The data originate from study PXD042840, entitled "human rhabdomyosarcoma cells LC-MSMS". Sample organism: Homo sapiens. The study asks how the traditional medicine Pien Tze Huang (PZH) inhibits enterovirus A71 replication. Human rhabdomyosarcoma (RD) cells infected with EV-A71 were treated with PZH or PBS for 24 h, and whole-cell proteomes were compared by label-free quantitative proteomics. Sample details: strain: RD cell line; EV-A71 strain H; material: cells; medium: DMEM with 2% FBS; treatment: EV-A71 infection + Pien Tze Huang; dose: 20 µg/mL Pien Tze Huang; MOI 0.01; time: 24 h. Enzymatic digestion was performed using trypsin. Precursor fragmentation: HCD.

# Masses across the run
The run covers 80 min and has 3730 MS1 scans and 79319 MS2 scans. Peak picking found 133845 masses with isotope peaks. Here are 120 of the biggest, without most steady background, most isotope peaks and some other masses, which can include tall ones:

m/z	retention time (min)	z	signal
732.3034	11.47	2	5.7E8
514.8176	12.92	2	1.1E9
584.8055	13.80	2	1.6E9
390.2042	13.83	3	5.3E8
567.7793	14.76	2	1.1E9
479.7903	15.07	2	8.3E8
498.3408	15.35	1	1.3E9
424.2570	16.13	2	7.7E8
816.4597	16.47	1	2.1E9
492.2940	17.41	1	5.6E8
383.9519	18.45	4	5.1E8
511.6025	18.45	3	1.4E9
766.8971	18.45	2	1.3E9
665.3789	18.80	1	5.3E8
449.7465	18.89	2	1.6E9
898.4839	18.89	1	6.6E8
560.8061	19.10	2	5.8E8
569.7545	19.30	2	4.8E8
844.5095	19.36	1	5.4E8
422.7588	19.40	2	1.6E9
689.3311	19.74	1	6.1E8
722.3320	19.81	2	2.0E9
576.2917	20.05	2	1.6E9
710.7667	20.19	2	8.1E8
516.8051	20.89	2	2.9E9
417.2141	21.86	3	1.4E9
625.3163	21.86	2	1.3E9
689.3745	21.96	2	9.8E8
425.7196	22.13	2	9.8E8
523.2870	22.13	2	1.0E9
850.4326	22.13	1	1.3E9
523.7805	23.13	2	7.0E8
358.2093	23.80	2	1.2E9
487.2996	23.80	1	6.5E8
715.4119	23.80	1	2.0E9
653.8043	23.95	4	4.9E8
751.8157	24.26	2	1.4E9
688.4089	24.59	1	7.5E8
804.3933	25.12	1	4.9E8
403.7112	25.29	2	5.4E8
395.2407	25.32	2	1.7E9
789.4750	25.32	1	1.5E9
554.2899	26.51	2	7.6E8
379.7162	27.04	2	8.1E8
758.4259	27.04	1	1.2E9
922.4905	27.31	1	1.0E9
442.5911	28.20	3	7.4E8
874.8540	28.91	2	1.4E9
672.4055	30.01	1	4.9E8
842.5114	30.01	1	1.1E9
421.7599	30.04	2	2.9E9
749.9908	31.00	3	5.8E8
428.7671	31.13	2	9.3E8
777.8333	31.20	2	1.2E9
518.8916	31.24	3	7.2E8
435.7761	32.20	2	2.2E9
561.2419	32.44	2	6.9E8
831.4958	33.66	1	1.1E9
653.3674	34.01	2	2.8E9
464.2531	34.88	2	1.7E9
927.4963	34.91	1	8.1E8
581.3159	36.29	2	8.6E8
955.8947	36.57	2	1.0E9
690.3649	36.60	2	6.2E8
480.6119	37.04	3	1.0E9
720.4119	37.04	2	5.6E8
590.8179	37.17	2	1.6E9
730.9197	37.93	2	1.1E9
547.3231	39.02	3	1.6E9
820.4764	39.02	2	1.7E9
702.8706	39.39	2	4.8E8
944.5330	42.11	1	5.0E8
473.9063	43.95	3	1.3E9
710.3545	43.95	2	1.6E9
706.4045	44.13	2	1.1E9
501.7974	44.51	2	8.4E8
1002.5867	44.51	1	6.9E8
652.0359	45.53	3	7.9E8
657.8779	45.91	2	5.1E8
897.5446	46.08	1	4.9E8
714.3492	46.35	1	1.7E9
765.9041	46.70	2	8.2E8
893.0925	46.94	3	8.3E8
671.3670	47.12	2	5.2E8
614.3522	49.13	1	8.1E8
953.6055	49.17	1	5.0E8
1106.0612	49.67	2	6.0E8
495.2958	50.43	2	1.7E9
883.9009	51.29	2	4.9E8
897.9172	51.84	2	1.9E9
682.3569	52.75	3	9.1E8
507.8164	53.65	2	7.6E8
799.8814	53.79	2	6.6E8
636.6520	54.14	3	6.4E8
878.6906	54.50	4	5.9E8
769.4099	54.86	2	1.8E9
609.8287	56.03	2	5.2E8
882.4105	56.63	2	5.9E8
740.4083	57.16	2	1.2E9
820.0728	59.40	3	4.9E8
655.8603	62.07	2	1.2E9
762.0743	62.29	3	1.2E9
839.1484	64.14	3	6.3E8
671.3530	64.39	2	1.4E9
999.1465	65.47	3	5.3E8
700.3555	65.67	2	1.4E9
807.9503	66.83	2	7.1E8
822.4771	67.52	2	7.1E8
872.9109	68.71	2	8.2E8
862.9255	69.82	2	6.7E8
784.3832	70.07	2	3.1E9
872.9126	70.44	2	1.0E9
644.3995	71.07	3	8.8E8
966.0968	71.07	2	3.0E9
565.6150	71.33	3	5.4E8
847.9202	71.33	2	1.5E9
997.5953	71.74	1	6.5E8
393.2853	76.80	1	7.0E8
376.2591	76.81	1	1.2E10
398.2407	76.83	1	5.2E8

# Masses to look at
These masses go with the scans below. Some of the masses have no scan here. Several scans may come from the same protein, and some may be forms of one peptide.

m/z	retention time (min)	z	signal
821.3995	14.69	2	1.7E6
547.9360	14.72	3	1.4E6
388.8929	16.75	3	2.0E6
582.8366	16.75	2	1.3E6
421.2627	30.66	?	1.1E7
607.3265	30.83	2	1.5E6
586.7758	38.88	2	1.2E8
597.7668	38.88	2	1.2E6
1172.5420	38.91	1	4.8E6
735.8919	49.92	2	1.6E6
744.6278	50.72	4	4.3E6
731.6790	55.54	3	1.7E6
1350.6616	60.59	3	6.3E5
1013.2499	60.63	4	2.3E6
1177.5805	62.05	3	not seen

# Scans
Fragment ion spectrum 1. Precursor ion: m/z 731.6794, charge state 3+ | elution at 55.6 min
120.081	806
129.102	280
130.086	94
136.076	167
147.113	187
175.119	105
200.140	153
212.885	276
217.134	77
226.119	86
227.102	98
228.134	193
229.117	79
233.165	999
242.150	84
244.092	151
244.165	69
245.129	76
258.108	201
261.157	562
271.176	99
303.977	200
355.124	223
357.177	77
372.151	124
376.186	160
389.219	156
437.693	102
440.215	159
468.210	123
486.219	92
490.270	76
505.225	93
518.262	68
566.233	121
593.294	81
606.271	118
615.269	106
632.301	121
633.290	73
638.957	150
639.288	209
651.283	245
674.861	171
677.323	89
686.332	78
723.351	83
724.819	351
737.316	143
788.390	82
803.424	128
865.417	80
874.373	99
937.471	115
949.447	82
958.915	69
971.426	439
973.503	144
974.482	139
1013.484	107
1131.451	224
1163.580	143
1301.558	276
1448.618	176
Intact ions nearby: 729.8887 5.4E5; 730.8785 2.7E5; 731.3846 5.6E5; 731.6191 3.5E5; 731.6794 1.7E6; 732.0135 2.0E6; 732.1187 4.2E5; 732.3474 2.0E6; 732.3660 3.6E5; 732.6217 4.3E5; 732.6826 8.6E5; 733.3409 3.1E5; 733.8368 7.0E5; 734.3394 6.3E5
Sequence: FIQENIFGIC[Carbamidomethyl]PHMTEDNK
Confidence: very high
Peak identities:
120.081	806	immonium F
129.102	280	y1-H2O
130.086	94	y1-NH3
136.076	167	?
147.113	187	y1
175.119	105	?
200.140	153	internal NI-CO
212.885	276	?
217.134	77	?
226.119	86	?
227.102	98	?
228.134	193	internal NI
229.117	79	?
233.165	999	a2
242.150	84	internal IQ
244.092	151	internal EN
244.165	69	?
245.129	76	?
258.108	201	internal QE
261.157	562	b2
271.176	99	?
303.977	200	?
355.124	223	?
357.177	77	internal ENI
372.151	124	internal QEN
376.186	160	y3
389.219	156	b3
437.693	102	y7++
440.215	159	?
468.210	123	?
486.219	92	y8++
490.270	76	a4
505.225	93	y4
518.262	68	b4
566.233	121	y9++
593.294	81	?
606.271	118	y5
615.269	106	b5-NH3
632.301	121	b5
633.290	73	?
638.957	150	?
639.288	209	?
651.283	245	y11++
674.861	171	?
677.323	89	?
686.332	78	?
723.351	83	?
724.819	351	y12++
737.316	143	y6
788.390	82	?
803.424	128	?
865.417	80	?
874.373	99	y7
937.471	115	?
949.447	82	?
958.915	69	?
971.426	439	y8
973.503	144	?
974.482	139	?
1013.484	107	?
1131.451	224	y9
1163.580	143	?
1301.558	276	y11
1448.618	176	y12

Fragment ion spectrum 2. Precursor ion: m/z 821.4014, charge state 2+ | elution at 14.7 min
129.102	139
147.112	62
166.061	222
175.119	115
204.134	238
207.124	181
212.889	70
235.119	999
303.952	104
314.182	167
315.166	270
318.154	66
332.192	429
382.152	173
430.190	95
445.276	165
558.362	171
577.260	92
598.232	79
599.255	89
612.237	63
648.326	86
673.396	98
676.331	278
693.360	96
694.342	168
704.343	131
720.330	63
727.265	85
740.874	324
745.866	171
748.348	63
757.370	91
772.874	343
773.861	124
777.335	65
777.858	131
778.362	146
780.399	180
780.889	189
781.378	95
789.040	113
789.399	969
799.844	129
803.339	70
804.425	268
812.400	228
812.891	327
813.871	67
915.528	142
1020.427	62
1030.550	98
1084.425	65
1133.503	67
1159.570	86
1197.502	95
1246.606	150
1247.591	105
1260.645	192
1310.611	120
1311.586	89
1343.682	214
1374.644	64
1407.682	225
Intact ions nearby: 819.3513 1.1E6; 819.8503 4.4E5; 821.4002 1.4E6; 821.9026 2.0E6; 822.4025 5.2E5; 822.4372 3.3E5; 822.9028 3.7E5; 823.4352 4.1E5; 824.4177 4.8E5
Sequence: PHM[Oxidation]TEDNKDLIQGK
Confidence: very high
Peak identities:
129.102	139	y1-H2O
147.112	62	y1
166.061	222	?
175.119	115	?
204.134	238	y2
207.124	181	a2
212.889	70	?
235.119	999	b2
303.952	104	?
314.182	167	y3-H2O
315.166	270	y3-NH3
318.154	66	b3-CH4SO
332.192	429	y3
382.152	173	b3
430.190	95	?
445.276	165	y4
558.362	171	y5
577.260	92	?
598.232	79	?
599.255	89	b10++
612.237	63	b5
648.326	86	?
673.396	98	y6
676.331	278	?
693.360	96	?
694.342	168	?
704.343	131	y12++
720.330	63	?
727.265	85	b6
740.874	324	y13-CH4SO++
745.866	171	?
748.348	63	b13++
757.370	91	?
772.874	343	y13++
773.861	124	?
777.335	65	?
777.858	131	?
778.362	146	?
780.399	180	?
780.889	189	?
781.378	95	?
789.040	113	?
789.399	969	precursor-CH4SO++
799.844	129	?
803.339	70	?
804.425	268	?
812.400	228	precursor-H2O++
812.891	327	precursor-NH3++
813.871	67	?
915.528	142	y8
1020.427	62	?
1030.550	98	y9
1084.425	65	b9
1133.503	67	?
1159.570	86	?
1197.502	95	b10
1246.606	150	b11-CH4SO
1247.591	105	?
1260.645	192	y11
1310.611	120	b11
1311.586	89	?
1343.682	214	y12-CH4SO
1374.644	64	?
1407.682	225	y12

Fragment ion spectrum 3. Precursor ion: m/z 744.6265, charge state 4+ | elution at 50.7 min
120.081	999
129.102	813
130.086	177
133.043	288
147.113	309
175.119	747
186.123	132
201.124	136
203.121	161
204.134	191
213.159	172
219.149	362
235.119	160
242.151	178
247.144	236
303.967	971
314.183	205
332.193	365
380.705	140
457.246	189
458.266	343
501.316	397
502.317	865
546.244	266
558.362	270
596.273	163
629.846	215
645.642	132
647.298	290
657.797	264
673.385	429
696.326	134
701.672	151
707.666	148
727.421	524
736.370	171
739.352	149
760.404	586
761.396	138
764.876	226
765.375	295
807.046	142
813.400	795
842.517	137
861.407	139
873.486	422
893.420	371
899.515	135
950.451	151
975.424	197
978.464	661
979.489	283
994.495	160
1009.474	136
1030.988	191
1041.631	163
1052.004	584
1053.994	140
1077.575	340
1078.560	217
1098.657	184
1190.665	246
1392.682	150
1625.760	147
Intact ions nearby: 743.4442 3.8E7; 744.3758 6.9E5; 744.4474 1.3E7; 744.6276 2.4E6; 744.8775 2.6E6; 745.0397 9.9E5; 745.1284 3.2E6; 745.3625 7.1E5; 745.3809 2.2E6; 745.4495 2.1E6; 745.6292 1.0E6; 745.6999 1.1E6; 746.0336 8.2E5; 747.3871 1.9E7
Relative to scan 2, this peptide measures about 1333.69 Da heavier. Shared peaks include scan 2's y1, y2, y3, y5 and y6.
Sequence: KFIQENIFGIC[Carbamidomethyl]PHMTEDNKDLIQGK
Confidence: very high
Peak identities:
120.081	999	immonium F
129.102	813	y1-H2O
130.086	177	y1-NH3
133.043	288	immonium C(cam)
147.113	309	y1
175.119	747	?
186.123	132	b3-H2O++
201.124	136	?
203.121	161	?
204.134	191	y2
213.159	172	?
219.149	362	?
235.119	160	internal PH
242.151	178	internal IQ
247.144	236	?
303.967	971	?
314.183	205	y3-H2O
332.193	365	y3
380.705	140	b6++
457.246	189	?
458.266	343	y8++
501.316	397	?
502.317	865	?
546.244	266	?
558.362	270	y5
596.273	163	?
629.846	215	?
645.642	132	?
647.298	290	?
657.797	264	?
673.385	429	y6
696.326	134	?
701.672	151	y18+++
707.666	148	?
727.421	524	?
736.370	171	?
739.352	149	?
760.404	586	b6
761.396	138	?
764.876	226	y13++
765.375	295	y13++ M+1
807.046	142	?
813.400	795	y14++
842.517	137	?
861.407	139	?
873.486	422	b7
893.420	371	y15++
899.515	135	?
950.451	151	?
975.424	197	?
978.464	661	y17++
979.489	283	?
994.495	160	?
1009.474	136	?
1030.988	191	b17++
1041.631	163	?
1052.004	584	y18++
1053.994	140	?
1077.575	340	b9
1078.560	217	?
1098.657	184	?
1190.665	246	b10
1392.682	150	?
1625.760	147	?

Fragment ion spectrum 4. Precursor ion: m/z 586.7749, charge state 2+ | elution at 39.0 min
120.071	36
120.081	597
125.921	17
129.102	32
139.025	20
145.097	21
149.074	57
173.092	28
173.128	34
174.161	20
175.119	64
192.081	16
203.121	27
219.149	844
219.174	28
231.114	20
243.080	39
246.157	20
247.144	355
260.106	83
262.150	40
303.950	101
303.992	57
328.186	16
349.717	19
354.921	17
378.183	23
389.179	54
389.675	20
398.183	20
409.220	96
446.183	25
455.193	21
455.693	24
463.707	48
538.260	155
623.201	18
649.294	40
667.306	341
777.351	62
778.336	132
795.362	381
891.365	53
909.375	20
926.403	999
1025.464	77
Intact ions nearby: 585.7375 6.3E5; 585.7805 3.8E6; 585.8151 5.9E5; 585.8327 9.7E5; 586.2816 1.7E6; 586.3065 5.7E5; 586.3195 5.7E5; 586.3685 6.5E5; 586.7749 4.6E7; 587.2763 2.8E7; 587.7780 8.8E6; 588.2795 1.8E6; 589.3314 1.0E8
Sequence: FVMQEEFSR
Confidence: very high
Peak identities:
120.071	36	?
120.081	597	immonium F
125.921	17	?
129.102	32	?
139.025	20	?
145.097	21	?
149.074	57	?
173.092	28	?
173.128	34	?
174.161	20	?
175.119	64	y1
192.081	16	?
203.121	27	internal VM-CO
219.149	844	a2
219.174	28	?
231.114	20	internal VM
243.080	39	?
246.157	20	?
247.144	355	b2
260.106	83	internal MQ
262.150	40	y2
303.950	101	?
303.992	57	?
328.186	16	?
349.717	19	?
354.921	17	?
378.183	23	b3
389.179	54	y6-H2O++
389.675	20	y6-NH3++
398.183	20	y6++
409.220	96	y3
446.183	25	?
455.193	21	y7-NH3++
455.693	24	y7-NH3++ M+1
463.707	48	y7++
538.260	155	y4
623.201	18	?
649.294	40	y5-H2O
667.306	341	y5
777.351	62	y6-H2O
778.336	132	y6-NH3
795.362	381	y6
891.365	53	?
909.375	20	y7-NH3
926.403	999	y7
1025.464	77	y8

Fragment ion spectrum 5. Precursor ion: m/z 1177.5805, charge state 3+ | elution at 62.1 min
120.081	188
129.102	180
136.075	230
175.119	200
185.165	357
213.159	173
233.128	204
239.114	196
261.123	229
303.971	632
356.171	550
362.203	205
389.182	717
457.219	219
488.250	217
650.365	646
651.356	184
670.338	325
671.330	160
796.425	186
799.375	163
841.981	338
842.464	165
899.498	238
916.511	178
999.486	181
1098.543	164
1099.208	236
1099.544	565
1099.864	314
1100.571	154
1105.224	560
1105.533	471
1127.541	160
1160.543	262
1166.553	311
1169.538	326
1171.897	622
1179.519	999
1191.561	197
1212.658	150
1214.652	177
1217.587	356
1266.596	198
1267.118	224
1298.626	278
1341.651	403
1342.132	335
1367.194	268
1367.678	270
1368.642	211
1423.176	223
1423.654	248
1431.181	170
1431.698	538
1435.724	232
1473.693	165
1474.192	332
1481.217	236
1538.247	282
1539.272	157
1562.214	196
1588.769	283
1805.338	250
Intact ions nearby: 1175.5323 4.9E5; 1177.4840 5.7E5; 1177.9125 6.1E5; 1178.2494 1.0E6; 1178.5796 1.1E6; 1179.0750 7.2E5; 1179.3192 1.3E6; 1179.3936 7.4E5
Sequence: FAHTNVESLVNEYDDN[Deamidated]GEGIILFRPSHLTNK
Confidence: low
Peak identities:
120.081	188	immonium F
129.102	180	y1-H2O
136.075	230	immonium Y
175.119	200	?
185.165	357	?
213.159	173	?
233.128	204	?
239.114	196	?
261.123	229	?
303.971	632	?
356.171	550	b3
362.203	205	y3
389.182	717	?
457.219	219	b4
488.250	217	?
650.365	646	?
651.356	184	?
670.338	325	b6
671.330	160	b12++
796.425	186	y7
799.375	163	b7
841.981	338	?
842.464	165	?
899.498	238	?
916.511	178	?
999.486	181	b9
1098.543	164	b10
1099.208	236	?
1099.544	565	?
1099.864	314	?
1100.571	154	?
1105.224	560	?
1105.533	471	?
1127.541	160	?
1160.543	262	?
1166.553	311	?
1169.538	326	?
1171.897	622	precursor-NH3+++
1179.519	999	?
1191.561	197	?
1212.658	150	?
1214.652	177	?
1217.587	356	?
1266.596	198	?
1267.118	224	?
1298.626	278	?
1341.651	403	b12
1342.132	335	?
1367.194	268	?
1367.678	270	?
1368.642	211	?
1423.176	223	?
1423.654	248	?
1431.181	170	y25++
1431.698	538	?
1435.724	232	?
1473.693	165	?
1474.192	332	?
1481.217	236	?
1538.247	282	?
1539.272	157	?
1562.214	196	?
1588.769	283	?
1805.338	250	?

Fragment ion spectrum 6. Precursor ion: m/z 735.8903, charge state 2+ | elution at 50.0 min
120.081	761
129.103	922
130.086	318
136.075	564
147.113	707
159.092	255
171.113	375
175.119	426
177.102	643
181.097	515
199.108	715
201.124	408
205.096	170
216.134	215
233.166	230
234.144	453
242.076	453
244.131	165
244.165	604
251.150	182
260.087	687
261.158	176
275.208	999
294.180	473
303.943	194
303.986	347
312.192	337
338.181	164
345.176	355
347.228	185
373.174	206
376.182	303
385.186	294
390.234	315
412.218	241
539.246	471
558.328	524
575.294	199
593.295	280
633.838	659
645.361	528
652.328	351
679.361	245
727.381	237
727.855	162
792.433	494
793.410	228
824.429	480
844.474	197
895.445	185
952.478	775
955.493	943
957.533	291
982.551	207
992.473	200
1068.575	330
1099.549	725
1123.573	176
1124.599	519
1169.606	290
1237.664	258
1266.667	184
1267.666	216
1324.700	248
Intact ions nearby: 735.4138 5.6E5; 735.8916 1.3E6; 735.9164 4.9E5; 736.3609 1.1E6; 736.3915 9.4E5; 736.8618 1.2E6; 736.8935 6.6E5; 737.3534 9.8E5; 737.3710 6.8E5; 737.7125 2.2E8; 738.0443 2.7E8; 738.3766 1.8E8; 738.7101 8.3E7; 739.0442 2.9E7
Sequence: GFPTIYFSPAN[Deamidated]KK
Confidence: very high
Peak identities:
120.081	761	immonium F
129.103	922	y1-H2O
130.086	318	y1-NH3
136.075	564	immonium Y
147.113	707	y1
159.092	255	?
171.113	375	?
175.119	426	?
177.102	643	a2
181.097	515	?
199.108	715	?
201.124	408	?
205.096	170	b2
216.134	215	?
233.166	230	?
234.144	453	?
242.076	453	?
244.131	165	?
244.165	604	?
251.150	182	?
260.087	687	?
261.158	176	?
275.208	999	y2
294.180	473	internal PTI-H2O
303.943	194	?
303.986	347	?
312.192	337	internal PTI
338.181	164	?
345.176	355	?
347.228	185	?
373.174	206	?
376.182	303	?
385.186	294	b4-H2O
390.234	315	y3
412.218	241	internal PAN[Deamidated]K
539.246	471	?
558.328	524	y5
575.294	199	?
593.295	280	?
633.838	659	y11++
645.361	528	y6
652.328	351	?
679.361	245	?
727.381	237	precursor-NH3++
727.855	162	?
792.433	494	y7
793.410	228	?
824.429	480	?
844.474	197	?
895.445	185	b8-H2O
952.478	775	?
955.493	943	y8
957.533	291	?
982.551	207	?
992.473	200	b9-H2O
1068.575	330	y9
1099.549	725	?
1123.573	176	?
1124.599	519	?
1169.606	290	y10
1237.664	258	?
1266.667	184	y11
1267.666	216	y11 M+1
1324.700	248	?

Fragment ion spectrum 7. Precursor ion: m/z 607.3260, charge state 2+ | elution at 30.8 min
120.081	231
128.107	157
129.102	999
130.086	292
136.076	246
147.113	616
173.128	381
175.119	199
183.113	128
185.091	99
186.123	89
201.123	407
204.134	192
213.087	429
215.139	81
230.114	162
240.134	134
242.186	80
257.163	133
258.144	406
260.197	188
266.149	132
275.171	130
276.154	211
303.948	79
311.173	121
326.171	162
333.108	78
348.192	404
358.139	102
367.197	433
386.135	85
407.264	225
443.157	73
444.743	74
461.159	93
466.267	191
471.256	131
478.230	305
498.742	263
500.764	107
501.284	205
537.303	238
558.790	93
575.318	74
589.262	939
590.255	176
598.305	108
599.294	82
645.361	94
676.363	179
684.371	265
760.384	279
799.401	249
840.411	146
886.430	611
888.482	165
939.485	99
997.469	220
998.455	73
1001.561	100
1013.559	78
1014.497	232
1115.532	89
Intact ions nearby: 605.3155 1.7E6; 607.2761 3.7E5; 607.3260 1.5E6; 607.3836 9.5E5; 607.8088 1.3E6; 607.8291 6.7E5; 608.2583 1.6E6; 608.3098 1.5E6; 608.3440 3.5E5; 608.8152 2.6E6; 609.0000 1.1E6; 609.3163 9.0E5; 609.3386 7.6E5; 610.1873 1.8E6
Sequence: PDLKDAEAVQK
Confidence: very high
Peak identities:
120.081	231	?
128.107	157	?
129.102	999	y1-H2O
130.086	292	y1-NH3
136.076	246	?
147.113	616	y1
173.128	381	?
175.119	199	?
183.113	128	?
185.091	99	a2
186.123	89	?
201.123	407	?
204.134	192	?
213.087	429	b2
215.139	81	?
230.114	162	?
240.134	134	?
242.186	80	?
257.163	133	y2-H2O
258.144	406	y2-NH3
260.197	188	?
266.149	132	?
275.171	130	y2
276.154	211	?
303.948	79	?
311.173	121	?
326.171	162	b3
333.108	78	?
348.192	404	?
358.139	102	?
367.197	433	?
386.135	85	?
407.264	225	?
443.157	73	?
444.743	74	y8++
461.159	93	?
466.267	191	?
471.256	131	?
478.230	305	?
498.742	263	?
500.764	107	?
501.284	205	y9++
537.303	238	?
558.790	93	?
575.318	74	?
589.262	939	?
590.255	176	?
598.305	108	?
599.294	82	?
645.361	94	y6
676.363	179	?
684.371	265	?
760.384	279	y7
799.401	249	?
840.411	146	b8
886.430	611	?
888.482	165	y8
939.485	99	b9
997.469	220	?
998.455	73	?
1001.561	100	y9
1013.559	78	?
1014.497	232	?
1115.532	89	?

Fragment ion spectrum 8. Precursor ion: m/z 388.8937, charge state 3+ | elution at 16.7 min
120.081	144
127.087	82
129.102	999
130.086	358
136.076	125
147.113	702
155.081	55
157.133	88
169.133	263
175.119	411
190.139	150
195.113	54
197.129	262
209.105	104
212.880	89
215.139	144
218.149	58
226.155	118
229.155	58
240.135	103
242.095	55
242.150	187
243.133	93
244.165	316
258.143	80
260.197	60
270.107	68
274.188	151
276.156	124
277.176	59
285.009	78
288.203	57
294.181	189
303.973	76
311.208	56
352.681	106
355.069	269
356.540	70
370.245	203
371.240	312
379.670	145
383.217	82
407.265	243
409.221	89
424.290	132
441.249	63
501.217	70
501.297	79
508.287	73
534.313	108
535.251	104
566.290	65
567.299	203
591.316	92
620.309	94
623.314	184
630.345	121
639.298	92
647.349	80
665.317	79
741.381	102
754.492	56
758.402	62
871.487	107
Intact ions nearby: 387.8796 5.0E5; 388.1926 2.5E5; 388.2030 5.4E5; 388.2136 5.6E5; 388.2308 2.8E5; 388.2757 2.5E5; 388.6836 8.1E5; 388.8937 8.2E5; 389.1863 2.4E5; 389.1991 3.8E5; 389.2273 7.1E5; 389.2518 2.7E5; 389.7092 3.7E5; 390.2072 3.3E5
Sequence: PPVIQEEKPK
Confidence: very high
Peak identities:
120.081	144	?
127.087	82	?
129.102	999	y1-H2O
130.086	358	y1-NH3
136.076	125	?
147.113	702	y1
155.081	55	?
157.133	88	?
169.133	263	?
175.119	411	?
190.139	150	?
195.113	54	b2
197.129	262	?
209.105	104	?
212.880	89	?
215.139	144	?
218.149	58	?
226.155	118	y2-H2O
229.155	58	?
240.135	103	?
242.095	55	?
242.150	187	y4-H2O++
243.133	93	?
244.165	316	y2
258.143	80	?
260.197	60	?
270.107	68	?
274.188	151	?
276.156	124	?
277.176	59	?
285.009	78	?
288.203	57	?
294.181	189	b3
303.973	76	?
311.208	56	?
352.681	106	?
355.069	269	?
356.540	70	y9+++
370.245	203	?
371.240	312	?
379.670	145	?
383.217	82	precursor-NH3+++
407.265	243	b4
409.221	89	?
424.290	132	?
441.249	63	?
501.217	70	?
501.297	79	?
508.287	73	?
534.313	108	y9++
535.251	104	?
566.290	65	?
567.299	203	?
591.316	92	?
620.309	94	?
623.314	184	?
630.345	121	y5
639.298	92	?
647.349	80	?
665.317	79	?
741.381	102	y6-NH3
754.492	56	?
758.402	62	y6
871.487	107	y7

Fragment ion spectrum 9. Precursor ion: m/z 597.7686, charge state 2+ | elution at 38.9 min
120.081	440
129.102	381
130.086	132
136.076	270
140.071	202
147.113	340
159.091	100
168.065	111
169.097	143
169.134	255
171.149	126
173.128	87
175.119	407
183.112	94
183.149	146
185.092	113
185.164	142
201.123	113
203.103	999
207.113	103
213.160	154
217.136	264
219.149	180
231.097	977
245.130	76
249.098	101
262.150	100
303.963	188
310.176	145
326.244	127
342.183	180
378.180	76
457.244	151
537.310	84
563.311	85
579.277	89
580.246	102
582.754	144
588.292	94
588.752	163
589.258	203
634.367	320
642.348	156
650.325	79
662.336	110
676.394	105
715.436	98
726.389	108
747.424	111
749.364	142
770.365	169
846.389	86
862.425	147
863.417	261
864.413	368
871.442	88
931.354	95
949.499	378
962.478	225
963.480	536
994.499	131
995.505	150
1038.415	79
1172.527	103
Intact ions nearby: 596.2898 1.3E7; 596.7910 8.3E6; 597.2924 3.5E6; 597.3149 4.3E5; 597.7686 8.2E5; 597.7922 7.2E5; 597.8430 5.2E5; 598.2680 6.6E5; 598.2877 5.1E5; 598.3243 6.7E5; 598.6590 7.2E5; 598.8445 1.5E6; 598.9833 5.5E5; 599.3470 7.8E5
Sequence: none found

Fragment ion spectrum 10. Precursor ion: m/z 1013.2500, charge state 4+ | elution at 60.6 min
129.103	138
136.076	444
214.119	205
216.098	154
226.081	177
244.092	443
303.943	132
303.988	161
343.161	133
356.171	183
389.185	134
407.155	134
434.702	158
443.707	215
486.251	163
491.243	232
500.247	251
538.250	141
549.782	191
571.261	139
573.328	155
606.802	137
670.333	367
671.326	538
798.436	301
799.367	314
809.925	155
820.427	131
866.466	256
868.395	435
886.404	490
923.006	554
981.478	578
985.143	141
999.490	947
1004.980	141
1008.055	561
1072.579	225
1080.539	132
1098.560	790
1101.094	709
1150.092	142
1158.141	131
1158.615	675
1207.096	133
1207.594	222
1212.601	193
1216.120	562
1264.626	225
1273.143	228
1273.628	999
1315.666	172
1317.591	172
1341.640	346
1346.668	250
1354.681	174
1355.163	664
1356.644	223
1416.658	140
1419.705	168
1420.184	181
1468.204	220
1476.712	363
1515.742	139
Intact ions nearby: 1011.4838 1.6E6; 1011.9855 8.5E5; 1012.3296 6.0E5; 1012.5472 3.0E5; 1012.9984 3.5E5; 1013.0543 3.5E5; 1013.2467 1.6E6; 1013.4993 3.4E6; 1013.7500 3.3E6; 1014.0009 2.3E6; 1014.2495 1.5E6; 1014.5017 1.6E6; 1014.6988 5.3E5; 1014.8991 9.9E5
Sequence: FAHTNVESLVNEYDDN[Deamidated]GEGIILFRPSHLTNKFEDK
Confidence: very high
Peak identities:
129.103	138	y1-H2O
136.076	444	immonium Y
214.119	205	internal NV
216.098	154	internal TN
226.081	177	internal NE-H2O
244.092	443	internal NE
303.943	132	?
303.988	161	?
343.161	133	internal NVE
356.171	183	b3
389.185	134	?
407.155	134	internal NEY
434.702	158	b8-H2O++
443.707	215	b8++
486.251	163	?
491.243	232	b9-H2O++
500.247	251	b9++
538.250	141	y4
549.782	191	b10++
571.261	139	b5
573.328	155	?
606.802	137	b11++
670.333	367	b6
671.326	538	b12++
798.436	301	?
799.367	314	b7
809.925	155	y13++
820.427	131	?
866.466	256	y14++
868.395	435	b8-H2O
886.404	490	b8
923.006	554	y15++
981.478	578	b9-H2O
985.143	141	?
999.490	947	b9
1004.980	141	?
1008.055	561	y17++
1072.579	225	y18++
1080.539	132	b10-H2O
1098.560	790	b10
1101.094	709	y19++
1150.092	142	y20-NH3++
1158.141	131	?
1158.615	675	y20++
1207.096	133	y21-H2O++
1207.594	222	y21-NH3++
1212.601	193	b11
1216.120	562	y21++
1264.626	225	y22-H2O++
1273.143	228	?
1273.628	999	y22++
1315.666	172	y11
1317.591	172	?
1341.640	346	b12
1346.668	250	y23-NH3++
1354.681	174	?
1355.163	664	y23++
1356.644	223	?
1416.658	140	b25++
1419.705	168	?
1420.184	181	?
1468.204	220	y25-NH3++
1476.712	363	y25++
1515.742	139	?

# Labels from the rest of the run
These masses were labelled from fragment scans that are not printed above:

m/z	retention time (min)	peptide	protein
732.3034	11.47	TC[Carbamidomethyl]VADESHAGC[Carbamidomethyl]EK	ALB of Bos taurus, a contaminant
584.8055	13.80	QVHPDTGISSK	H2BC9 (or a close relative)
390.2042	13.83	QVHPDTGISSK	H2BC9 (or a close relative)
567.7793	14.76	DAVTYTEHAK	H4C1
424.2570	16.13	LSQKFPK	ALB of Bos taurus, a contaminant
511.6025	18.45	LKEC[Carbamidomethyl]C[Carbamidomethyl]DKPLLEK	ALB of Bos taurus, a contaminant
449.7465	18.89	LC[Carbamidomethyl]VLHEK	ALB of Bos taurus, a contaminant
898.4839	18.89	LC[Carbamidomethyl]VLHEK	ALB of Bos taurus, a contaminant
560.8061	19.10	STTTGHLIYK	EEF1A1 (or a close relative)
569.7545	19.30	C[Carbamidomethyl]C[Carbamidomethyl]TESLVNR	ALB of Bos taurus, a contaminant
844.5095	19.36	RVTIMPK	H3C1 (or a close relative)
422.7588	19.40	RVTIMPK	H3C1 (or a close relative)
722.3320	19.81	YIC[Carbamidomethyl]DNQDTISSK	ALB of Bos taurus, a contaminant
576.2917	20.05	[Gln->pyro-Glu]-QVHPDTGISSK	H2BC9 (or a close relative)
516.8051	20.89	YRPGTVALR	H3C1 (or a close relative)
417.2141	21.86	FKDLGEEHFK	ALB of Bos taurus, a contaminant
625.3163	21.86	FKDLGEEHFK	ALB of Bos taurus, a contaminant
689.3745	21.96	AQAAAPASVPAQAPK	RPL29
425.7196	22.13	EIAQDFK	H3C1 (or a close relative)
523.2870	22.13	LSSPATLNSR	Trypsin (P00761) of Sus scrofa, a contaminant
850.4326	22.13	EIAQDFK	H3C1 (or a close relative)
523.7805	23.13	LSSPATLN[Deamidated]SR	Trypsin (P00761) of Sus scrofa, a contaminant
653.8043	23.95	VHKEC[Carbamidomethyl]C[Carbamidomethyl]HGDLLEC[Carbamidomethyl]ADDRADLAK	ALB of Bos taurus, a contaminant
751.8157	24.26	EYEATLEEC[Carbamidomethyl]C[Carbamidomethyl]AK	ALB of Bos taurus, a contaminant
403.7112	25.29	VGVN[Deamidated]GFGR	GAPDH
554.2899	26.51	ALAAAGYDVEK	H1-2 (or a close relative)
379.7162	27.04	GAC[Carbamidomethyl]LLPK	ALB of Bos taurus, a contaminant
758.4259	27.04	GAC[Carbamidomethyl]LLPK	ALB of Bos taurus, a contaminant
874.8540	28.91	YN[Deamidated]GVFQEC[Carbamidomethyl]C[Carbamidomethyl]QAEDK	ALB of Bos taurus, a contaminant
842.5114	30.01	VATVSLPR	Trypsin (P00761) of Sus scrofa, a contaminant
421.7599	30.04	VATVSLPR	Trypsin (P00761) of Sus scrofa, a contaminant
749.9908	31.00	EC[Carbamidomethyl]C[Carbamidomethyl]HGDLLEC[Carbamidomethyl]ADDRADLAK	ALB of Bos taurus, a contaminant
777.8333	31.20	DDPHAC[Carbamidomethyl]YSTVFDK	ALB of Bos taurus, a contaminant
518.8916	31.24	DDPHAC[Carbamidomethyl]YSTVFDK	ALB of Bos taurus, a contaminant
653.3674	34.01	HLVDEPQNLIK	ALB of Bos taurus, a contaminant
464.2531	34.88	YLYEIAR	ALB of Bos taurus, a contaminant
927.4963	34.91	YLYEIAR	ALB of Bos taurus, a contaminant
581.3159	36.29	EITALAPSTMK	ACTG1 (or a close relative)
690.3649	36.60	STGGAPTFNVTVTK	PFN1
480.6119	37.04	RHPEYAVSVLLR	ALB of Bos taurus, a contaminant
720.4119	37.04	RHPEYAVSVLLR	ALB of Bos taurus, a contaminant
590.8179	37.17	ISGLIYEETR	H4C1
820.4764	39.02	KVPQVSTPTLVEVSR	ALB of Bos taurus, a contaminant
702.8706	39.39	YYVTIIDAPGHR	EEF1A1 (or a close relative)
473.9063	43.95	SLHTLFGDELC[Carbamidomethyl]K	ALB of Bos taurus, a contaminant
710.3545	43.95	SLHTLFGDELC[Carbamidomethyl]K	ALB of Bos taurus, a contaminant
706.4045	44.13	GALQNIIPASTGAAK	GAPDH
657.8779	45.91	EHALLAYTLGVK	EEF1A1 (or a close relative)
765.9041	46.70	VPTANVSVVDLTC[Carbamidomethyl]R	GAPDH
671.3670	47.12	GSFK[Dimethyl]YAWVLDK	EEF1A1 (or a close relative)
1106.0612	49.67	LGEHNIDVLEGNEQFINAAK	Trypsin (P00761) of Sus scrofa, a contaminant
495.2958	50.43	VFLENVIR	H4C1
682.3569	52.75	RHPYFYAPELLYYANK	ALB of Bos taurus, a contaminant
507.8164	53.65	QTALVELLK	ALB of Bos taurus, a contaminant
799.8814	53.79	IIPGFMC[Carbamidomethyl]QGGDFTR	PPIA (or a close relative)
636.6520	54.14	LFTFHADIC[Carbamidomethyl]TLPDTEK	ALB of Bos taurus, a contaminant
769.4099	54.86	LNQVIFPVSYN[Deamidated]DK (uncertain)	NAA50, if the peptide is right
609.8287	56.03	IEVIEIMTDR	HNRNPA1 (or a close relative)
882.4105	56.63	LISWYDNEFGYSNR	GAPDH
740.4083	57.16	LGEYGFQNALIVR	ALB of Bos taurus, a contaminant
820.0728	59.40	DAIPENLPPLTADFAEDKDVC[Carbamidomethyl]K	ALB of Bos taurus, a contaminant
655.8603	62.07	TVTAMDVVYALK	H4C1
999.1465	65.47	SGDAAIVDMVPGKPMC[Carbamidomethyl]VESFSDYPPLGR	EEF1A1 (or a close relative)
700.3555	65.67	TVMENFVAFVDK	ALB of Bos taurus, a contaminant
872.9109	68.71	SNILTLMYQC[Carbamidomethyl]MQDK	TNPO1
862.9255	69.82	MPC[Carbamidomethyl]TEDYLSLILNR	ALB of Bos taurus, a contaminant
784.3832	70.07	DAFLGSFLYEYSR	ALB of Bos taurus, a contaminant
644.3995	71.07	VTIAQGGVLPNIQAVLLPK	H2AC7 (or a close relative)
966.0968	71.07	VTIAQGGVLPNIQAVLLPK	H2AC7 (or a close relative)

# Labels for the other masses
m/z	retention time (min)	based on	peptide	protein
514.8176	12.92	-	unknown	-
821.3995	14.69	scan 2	PHM[Oxidation]TEDNKDLIQGK	PDIA3
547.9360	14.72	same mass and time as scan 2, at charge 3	PHM[Oxidation]TEDNKDLIQGK	PDIA3
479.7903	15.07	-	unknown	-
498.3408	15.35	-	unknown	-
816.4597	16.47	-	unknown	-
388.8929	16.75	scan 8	PPVIQEEKPK	PDIA3
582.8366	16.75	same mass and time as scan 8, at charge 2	PPVIQEEKPK	PDIA3
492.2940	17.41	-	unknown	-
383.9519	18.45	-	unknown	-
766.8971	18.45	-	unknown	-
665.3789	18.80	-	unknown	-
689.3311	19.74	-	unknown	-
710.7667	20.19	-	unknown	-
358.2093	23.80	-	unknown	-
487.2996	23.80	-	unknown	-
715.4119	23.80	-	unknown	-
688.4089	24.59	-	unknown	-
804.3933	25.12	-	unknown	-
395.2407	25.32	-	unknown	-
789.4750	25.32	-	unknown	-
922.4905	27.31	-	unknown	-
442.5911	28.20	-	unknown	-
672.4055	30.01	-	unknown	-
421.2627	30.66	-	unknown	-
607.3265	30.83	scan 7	PDLKDAEAVQK	TOMM20
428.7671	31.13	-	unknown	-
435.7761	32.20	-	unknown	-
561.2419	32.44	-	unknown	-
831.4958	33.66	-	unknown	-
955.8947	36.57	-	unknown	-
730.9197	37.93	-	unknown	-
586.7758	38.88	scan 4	FVMQEEFSR	PDIA3
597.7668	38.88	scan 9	unknown	-
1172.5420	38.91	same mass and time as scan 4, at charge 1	FVMQEEFSR	PDIA3
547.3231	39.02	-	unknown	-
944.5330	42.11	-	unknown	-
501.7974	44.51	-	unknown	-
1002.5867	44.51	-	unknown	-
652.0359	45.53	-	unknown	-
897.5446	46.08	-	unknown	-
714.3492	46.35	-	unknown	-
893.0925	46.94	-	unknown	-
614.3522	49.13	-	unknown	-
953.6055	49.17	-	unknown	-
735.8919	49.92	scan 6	GFPTIYFSPAN[Deamidated]KK	PDIA3
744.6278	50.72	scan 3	KFIQENIFGIC[Carbamidomethyl]PHMTEDNKDLIQGK	PDIA3
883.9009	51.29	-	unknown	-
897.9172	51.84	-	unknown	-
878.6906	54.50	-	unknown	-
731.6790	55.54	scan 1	FIQENIFGIC[Carbamidomethyl]PHMTEDNK	PDIA3
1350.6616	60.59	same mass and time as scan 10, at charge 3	FAHTNVESLVNEYDDN[Deamidated]GEGIILFRPSHLTNKFEDK	PDIA3
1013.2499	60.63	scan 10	FAHTNVESLVNEYDDN[Deamidated]GEGIILFRPSHLTNKFEDK	PDIA3
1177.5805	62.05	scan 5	FAHTNVESLVNEYDDN[Deamidated]GEGIILFRPSHLTNK (only a guess)	PDIA3, if the peptide is right
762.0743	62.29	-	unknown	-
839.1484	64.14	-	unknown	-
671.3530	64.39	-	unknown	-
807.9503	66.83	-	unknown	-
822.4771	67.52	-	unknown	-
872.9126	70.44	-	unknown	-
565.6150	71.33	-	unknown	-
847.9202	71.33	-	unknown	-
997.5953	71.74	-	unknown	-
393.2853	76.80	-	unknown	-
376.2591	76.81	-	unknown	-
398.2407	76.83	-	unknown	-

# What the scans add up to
- Scans 1, 2, 3, 4, 6, 8 and 10: 7 peptides of Protein disulfide-isomerase A3 (PDIA3, P30101). These scans cover residues 184-218, 234-258, 336-344, 449-461 and 487-496 of its 505 residues. Scan 5 may belong here too.